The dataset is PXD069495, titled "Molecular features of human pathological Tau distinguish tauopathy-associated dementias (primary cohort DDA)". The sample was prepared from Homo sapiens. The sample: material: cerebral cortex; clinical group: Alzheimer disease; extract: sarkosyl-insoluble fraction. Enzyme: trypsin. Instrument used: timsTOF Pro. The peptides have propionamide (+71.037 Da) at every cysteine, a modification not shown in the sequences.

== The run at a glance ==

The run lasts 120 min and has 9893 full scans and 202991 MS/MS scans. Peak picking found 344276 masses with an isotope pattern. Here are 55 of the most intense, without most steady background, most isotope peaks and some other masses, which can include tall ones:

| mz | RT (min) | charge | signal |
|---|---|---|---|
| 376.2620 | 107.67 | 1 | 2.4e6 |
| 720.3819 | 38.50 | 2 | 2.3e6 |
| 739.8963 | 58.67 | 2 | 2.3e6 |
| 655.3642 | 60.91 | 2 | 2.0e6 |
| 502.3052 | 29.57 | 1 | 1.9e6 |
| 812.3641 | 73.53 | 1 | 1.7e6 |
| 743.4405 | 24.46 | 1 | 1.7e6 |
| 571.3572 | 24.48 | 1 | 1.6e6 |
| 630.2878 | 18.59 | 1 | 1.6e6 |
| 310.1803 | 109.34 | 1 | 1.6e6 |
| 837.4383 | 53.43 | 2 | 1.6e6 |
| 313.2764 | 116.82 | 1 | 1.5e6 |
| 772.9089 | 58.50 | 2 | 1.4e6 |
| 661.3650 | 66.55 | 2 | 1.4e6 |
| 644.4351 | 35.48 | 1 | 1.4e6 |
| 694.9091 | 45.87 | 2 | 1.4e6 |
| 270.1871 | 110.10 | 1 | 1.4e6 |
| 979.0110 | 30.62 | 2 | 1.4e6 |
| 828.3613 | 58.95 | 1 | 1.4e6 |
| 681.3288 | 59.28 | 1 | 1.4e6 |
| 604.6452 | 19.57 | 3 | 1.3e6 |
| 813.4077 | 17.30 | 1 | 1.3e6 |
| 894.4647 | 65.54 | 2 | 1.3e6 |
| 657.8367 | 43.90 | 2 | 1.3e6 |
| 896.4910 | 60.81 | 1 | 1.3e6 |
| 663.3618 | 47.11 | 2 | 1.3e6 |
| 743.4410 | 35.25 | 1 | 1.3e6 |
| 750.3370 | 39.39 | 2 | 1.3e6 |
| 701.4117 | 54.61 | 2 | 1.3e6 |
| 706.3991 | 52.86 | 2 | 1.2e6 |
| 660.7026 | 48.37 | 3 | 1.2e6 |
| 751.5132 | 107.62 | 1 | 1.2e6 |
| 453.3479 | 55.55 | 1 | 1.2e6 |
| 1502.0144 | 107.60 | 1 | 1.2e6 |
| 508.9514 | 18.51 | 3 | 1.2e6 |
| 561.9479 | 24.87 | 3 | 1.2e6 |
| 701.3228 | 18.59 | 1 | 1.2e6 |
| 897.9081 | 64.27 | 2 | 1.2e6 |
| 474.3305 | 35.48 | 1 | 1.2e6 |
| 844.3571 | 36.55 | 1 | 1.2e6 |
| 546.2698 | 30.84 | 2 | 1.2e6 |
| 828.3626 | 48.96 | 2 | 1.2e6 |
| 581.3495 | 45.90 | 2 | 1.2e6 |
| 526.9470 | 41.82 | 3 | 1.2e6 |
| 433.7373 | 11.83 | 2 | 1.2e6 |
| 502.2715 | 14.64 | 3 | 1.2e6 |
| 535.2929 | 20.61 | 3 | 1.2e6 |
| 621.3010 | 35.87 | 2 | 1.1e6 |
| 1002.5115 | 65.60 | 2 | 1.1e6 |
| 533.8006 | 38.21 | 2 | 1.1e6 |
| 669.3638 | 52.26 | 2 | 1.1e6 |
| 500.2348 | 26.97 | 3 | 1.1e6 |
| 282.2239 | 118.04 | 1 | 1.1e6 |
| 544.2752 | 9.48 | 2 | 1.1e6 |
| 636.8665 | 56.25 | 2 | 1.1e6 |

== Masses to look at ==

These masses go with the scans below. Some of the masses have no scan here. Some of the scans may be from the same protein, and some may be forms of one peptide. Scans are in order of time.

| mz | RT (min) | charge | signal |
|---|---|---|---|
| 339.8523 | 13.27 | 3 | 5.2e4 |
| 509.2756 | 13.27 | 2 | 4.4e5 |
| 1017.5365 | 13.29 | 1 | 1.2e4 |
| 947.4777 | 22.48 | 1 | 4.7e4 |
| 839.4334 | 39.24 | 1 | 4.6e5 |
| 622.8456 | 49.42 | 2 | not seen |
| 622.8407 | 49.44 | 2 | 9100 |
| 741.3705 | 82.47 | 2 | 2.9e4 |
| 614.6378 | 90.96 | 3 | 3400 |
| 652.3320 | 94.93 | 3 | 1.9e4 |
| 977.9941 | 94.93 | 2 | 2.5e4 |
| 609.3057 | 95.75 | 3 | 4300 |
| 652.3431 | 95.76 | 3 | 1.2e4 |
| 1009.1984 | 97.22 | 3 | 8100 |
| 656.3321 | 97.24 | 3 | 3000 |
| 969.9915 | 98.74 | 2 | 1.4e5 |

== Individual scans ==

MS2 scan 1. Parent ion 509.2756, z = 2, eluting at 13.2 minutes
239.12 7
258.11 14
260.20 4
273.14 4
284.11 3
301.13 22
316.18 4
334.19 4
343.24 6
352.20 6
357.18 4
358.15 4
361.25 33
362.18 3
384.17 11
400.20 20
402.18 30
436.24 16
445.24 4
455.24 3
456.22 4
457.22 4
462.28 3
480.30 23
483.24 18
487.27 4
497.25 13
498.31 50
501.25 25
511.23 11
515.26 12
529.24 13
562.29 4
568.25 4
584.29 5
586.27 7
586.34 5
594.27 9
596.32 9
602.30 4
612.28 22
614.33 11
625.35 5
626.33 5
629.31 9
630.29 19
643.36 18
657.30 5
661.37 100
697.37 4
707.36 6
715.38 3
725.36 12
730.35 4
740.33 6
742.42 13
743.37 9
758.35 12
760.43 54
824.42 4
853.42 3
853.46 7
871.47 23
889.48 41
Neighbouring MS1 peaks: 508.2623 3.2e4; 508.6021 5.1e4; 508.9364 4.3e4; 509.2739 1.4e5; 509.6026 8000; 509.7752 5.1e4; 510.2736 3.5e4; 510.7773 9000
Sequence: GAEVYHTLK, 0.99
Peak annotations: internal HT (239.12), b3 (258.11), y2 (260.20), internal YH (301.13), internal HTL-H2O (334.19), y3-H2O (343.24), internal HTL (352.20), b4 (357.18), y3 (361.25), internal YHT-H2O (384.17), internal VYH (400.20), internal YHT (402.18), y7-H2O 2+ (436.24), y7 2+ (445.24), y4-H2O (480.30), y4 (498.31), internal VYHT (501.25), internal YHTL (515.26), internal EVYH (529.24), a6 (629.31), y5-H2O (643.36), b6 (657.30), y5 (661.37), a7 (730.35), b7-H2O (740.33), y6-H2O (742.42), b7 (758.35), y6 (760.43), b8-H2O (853.42), y7-H2O (871.47), y7 (889.48)

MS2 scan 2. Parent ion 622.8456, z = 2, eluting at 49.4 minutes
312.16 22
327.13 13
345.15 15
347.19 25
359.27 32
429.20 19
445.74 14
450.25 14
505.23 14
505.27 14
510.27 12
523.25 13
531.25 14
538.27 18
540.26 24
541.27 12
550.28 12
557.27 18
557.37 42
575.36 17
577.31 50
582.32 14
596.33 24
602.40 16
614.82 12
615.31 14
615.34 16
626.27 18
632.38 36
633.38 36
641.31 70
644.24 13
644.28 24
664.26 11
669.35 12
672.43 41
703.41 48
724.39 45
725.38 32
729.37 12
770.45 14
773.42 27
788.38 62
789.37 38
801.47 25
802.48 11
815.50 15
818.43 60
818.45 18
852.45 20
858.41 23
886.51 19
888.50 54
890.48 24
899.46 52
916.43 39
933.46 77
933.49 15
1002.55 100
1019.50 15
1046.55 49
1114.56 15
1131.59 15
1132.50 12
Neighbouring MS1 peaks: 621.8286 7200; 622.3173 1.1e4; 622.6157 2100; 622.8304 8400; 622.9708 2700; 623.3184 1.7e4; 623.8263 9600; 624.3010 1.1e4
Sequence: LENSEALELVK, 0.99
Peak annotations: y3 (359.27), b6-H2O (626.27), b6 (644.28), y6 (672.43), y7 (801.47), y8 (888.50), y9 (1002.55), y10-NH3 (1114.56), y10 (1131.59)

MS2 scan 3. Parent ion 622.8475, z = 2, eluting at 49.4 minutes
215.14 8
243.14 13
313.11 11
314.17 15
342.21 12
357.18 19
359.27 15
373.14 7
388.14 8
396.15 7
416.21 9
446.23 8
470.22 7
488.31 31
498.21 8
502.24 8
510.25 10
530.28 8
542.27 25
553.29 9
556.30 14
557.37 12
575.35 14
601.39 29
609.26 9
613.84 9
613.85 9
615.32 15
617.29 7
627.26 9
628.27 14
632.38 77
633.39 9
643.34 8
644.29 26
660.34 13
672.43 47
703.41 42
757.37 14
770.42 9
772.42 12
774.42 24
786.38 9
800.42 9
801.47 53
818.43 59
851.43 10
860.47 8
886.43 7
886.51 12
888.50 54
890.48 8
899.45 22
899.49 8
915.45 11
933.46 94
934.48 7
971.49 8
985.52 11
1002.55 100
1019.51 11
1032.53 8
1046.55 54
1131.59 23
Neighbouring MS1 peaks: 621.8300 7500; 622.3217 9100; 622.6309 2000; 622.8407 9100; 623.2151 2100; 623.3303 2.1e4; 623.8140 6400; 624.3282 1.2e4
The same precursor as scan 2 and at about the same time. Shared peaks include scan 2's b6, y3, y6, y7, y8, y9 and y10.
Sequence: LENSEALELVK, 0.99
Peak annotations: a2 (215.14), b2 (243.14), internal EAL (314.17), internal ELV (342.21), b3 (357.18), y3 (359.27), y4 (488.31), y5 (601.39), prec-H2O 2+ (613.84), b6-NH3 (627.26), b6 (644.29), y6 (672.43), b7 (757.37), y7 (801.47), b8 (886.43), y8 (888.50), y9-NH3 (985.52), y9 (1002.55), y10 (1131.59)

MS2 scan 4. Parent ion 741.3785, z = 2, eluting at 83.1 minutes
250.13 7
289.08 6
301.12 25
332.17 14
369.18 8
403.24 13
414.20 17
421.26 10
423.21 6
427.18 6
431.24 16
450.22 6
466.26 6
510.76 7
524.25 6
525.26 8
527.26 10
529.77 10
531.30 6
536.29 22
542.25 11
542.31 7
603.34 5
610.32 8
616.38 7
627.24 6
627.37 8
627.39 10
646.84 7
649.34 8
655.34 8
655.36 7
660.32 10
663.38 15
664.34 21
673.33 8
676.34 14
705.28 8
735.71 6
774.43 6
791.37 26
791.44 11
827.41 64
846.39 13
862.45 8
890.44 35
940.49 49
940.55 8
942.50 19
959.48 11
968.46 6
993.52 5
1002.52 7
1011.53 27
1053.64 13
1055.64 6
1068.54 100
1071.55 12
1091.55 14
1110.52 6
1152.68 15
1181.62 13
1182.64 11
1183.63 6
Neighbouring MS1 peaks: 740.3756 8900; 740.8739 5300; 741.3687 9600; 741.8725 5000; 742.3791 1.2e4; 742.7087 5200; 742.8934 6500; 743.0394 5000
Sequence: GDQLGALYQDFVR, 0.99
Peak annotations: b3 (301.12), b4 (414.20), y3 (421.26), b6-H2O (524.25), y4 (536.29), b6 (542.25), y11-NH3 2+ (646.84), b7 (655.34), y5 (664.34), y6 (827.41), y7 (940.49), y8-H2O (993.52), y8 (1011.53), y9 (1068.54), y10 (1181.62)

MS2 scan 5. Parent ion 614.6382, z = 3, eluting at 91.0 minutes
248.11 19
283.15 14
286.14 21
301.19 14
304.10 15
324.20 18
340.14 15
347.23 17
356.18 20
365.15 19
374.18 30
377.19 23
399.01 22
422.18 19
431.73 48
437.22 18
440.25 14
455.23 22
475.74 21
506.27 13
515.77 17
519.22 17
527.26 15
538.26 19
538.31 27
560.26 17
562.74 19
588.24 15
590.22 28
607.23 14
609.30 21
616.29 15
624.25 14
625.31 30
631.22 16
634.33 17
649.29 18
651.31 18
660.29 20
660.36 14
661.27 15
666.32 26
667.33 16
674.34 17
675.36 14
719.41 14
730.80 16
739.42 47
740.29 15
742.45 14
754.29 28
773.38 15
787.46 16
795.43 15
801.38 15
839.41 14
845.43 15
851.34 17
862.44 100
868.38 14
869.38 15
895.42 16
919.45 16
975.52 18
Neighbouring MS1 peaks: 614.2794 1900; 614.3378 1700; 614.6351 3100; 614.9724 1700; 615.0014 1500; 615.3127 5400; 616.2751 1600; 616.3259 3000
Sequence: AMQEFM(ox)ILPVGAESFR, 0.55; else AM(ox)QEFMILPVGAESFR, 0.35; else none of these, 0.10
The doubt is over which residue is modified.
Peak annotations (best match): y8 2+ (431.73), y4 (538.26), b5-NH3 (590.22), y5 (609.30), y6-NH3 (649.29), y6 (666.32), b6 (754.29), y8-NH3 (845.43), y8 (862.44), y9 (975.52)

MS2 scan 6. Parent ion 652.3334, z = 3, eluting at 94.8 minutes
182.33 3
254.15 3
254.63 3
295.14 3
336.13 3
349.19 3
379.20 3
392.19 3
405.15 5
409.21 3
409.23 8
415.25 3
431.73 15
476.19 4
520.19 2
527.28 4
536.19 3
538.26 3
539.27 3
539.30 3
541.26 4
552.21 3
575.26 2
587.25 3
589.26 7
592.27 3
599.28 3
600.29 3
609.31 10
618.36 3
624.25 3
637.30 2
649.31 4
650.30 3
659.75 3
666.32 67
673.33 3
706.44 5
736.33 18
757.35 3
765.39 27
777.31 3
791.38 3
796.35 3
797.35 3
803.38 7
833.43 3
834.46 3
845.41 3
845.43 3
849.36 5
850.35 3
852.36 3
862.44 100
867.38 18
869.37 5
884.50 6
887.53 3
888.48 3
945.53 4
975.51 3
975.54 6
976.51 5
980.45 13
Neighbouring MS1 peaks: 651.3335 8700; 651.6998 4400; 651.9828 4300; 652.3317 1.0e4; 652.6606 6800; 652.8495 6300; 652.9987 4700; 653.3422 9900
Sequence: LAM(ox)QEFMILPVGAESFR, 0.99
Peak annotations: internal PVG (254.15), y3-NH3 (392.19), internal M(ox)QE (405.15), y3 (409.23), y8 2+ (431.73), y4 (538.26), internal PVGAES (541.26), internal M(ox)QEF (552.21), b5 (589.26), y5-NH3 (592.27), y5 (609.31), y6 (666.32), b6 (736.33), y7 (765.39), b7-CH4SO (803.38), y8-NH3 (845.41), b7-H2O (849.36), b7-NH3 (850.35), y8 (862.44), b7 (867.38), y9 (975.51), b8 (980.45)

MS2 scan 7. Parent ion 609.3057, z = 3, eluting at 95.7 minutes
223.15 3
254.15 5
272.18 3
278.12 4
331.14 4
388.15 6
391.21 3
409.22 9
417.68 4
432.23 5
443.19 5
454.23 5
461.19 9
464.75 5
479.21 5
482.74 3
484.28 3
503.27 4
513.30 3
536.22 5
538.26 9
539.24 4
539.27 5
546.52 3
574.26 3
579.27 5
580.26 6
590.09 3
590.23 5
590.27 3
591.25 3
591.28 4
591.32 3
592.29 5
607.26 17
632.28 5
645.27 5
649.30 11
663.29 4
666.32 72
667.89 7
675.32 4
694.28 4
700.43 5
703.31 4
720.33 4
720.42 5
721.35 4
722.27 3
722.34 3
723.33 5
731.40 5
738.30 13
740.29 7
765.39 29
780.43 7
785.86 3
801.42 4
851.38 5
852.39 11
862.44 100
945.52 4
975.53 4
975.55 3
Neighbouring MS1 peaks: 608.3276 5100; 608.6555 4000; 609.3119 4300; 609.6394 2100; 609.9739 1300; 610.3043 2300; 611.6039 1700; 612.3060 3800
Compared with scan 6, this peptide measures about 129.08 Da lighter. The peaks in common include that scan's y3, y4, y6, y7, y8 and y9. Shifted by that mass: that scan's b6 to 607.26 (b5 here), b7 to 738.30 (b6 here), b8 to 851.38 (b7 here).
Sequence: AMQEFMILPVGAESFR, 0.99
Peak annotations: internal PVG (254.15), b3 (331.14), y3-H2O (391.21), y3 (409.22), internal PVGAE (454.23), internal MQEF (536.22), y4 (538.26), b5-NH3 (590.23), b5 (607.26), y6 (666.32), b6 (738.30), y7 (765.39), b7 (851.38), y8 (862.44), y9 (975.53)

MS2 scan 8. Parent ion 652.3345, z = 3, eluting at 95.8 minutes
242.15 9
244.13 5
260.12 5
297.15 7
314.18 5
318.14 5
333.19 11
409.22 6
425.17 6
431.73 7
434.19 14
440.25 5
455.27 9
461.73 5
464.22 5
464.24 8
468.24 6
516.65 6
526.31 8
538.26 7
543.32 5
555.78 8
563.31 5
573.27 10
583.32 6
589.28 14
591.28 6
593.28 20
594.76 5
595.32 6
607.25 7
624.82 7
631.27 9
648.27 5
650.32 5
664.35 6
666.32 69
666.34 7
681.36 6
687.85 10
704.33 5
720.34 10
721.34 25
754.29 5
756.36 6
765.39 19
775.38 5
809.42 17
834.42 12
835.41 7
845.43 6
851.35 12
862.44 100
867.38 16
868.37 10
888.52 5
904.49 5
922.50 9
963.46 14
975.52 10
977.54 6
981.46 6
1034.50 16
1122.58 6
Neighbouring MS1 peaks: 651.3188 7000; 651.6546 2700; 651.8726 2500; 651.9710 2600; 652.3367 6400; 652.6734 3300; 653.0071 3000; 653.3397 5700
Same precursor as scan 6. A modification may sit on another residue here, which would move the fragments between the two sites. Recurring here: scan 6's b7, y3, y4, y6, y7, y8, y8 2+ and y9.
Sequence: LAMQEFM(ox)ILPVGAESFR, 0.98
Peak annotations: y3 (409.22), y8 2+ (431.73), y4 (538.26), b5 (573.27), y5-H2O (591.28), y6 (666.32), b6 (720.34), y7 (765.39), y8-NH3 (845.43), y8 (862.44), b7 (867.38), y9 (975.52)
Further peaks fit a co-eluting peptide: ALGAAAAGPELAELQEMWK, 3+, precursor 652.67. Ions: b3 (242.15), y2 (333.19), b6 (455.27), y3 (464.24), b8 (583.32), y4 (593.28), b10 (809.42), y6 (834.42), b11 (922.50), y7 (963.46), y8 (1034.50), b13 (1122.58)

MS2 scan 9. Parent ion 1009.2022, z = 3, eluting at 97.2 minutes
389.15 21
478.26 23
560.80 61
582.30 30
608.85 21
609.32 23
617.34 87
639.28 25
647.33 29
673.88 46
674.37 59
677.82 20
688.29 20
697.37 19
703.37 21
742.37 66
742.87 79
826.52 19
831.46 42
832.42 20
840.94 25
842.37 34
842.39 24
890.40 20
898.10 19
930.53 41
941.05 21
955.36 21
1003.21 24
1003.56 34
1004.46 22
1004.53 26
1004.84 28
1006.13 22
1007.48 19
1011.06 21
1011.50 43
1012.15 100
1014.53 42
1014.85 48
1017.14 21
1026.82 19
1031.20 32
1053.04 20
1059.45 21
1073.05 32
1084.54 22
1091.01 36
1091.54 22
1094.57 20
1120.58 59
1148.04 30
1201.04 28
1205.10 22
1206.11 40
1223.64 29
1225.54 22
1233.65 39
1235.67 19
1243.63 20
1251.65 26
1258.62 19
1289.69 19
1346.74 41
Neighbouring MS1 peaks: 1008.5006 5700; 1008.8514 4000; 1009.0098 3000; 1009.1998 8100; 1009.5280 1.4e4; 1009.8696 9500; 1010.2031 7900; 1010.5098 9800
Sequence: no peptide assigned

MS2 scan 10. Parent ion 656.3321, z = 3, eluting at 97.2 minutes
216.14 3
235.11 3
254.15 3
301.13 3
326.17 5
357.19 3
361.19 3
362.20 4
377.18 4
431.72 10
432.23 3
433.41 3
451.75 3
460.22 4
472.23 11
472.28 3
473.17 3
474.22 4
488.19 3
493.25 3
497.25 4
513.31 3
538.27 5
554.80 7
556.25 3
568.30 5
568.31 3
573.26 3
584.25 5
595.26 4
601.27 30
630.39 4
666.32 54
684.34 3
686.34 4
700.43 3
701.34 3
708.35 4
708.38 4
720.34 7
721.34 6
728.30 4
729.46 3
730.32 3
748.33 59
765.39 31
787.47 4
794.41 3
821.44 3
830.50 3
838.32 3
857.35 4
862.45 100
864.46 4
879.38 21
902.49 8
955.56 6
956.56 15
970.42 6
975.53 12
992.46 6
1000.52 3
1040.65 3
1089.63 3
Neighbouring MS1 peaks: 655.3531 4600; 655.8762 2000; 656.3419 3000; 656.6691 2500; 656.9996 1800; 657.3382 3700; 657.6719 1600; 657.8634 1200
Compared with scan 8, the neutral mass is about 11.99 Da heavier. Recurring here: that scan's y6, y7, y8, y8 2+ and y9. Shifted by that mass: scan 8's b7 to 879.38.
Sequence: (fo)-LAMQEFMILPVGAESFR, 0.90
Peak annotations: internal PVG (254.15), y8 2+ (431.72), b4 (472.23), b5-NH3 (584.25), b5 (601.27), y6 (666.32), a6 (720.34), b6-H2O (730.32), b6 (748.33), y7 (765.39), y8 (862.45), b7 (879.38), y9 (975.53), b8 (992.46)

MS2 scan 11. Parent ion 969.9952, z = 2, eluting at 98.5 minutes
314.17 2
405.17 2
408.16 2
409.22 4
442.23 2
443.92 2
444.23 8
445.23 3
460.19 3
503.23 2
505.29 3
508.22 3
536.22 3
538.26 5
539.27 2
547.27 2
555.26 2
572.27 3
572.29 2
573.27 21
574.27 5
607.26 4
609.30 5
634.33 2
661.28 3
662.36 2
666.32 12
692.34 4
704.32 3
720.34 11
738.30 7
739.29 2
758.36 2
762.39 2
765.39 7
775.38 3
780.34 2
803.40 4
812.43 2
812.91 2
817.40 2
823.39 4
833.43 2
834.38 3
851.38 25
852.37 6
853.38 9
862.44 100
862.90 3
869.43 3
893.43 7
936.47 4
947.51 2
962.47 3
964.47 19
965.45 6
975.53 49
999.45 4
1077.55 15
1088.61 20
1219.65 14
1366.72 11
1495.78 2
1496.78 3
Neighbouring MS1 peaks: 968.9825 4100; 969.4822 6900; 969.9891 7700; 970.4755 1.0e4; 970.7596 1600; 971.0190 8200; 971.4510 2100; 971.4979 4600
Relative to scan 6, the neutral mass is about 16.00 Da lighter. The peaks in common include that scan's y3, y4, y5, y6, y7, y8 and y9. Moved by the same mass: scan 6's b6 to 720.34, b7 to 851.38, b8 to 964.47.
Sequence: LAMQEFMILPVGAESFR, 0.99
Peak annotations: internal EFM (408.16), y3 (409.22), b4 (444.23), internal AMQE (460.19), internal FMIL (505.29), internal MQEF (536.22), y4 (538.26), b5-H2O (555.26), b5 (573.27), y5 (609.30), y6 (666.32), b6 (720.34), y7 (765.39), y14-H2O 2+ (803.40), a7 (823.39), b7 (851.38), y8 (862.44), y15-NH3 2+ (869.43), a8 (936.47), b8 (964.47), y9 (975.53), b9 (1077.55), y10 (1088.61), y11 (1219.65), y12 (1366.72), y13 (1495.78), y13 13C (1496.78)

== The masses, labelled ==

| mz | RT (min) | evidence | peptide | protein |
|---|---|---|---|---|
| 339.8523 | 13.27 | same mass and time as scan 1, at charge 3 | GAEVYHTLK | ENO2 |
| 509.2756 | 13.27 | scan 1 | GAEVYHTLK | ENO2 |
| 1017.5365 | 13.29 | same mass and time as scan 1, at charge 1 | GAEVYHTLK | ENO2 |
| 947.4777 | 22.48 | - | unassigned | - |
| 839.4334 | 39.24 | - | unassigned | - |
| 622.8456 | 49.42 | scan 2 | LENSEALELVK | ENO2 |
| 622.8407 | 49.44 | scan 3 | LENSEALELVK | ENO2 |
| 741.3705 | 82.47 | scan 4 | GDQLGALYQDFVR | ENO2 |
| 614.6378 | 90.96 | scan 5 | AMQEFM(ox)ILPVGAESFR (site uncertain) | ENO2 |
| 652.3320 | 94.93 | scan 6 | LAM(ox)QEFMILPVGAESFR | ENO2 |
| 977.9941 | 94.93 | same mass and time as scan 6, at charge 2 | LAM(ox)QEFMILPVGAESFR | ENO2 |
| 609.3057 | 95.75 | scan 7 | AMQEFMILPVGAESFR | ENO2 |
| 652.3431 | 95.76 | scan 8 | LAMQEFM(ox)ILPVGAESFR | ENO2 |
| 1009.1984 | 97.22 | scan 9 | unassigned | - |
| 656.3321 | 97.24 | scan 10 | (fo)-LAMQEFMILPVGAESFR | ENO2 |
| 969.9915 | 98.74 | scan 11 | LAMQEFMILPVGAESFR | ENO2 |

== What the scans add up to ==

- Scans 1, 2, 3, 4, 5, 6, 7, 8, 10 and 11: 5 peptides of Gamma-enolase (ENO2, P09104). These scans cover residues 163-179, 185-193, 218-228 and 273-285 of its 434 residues.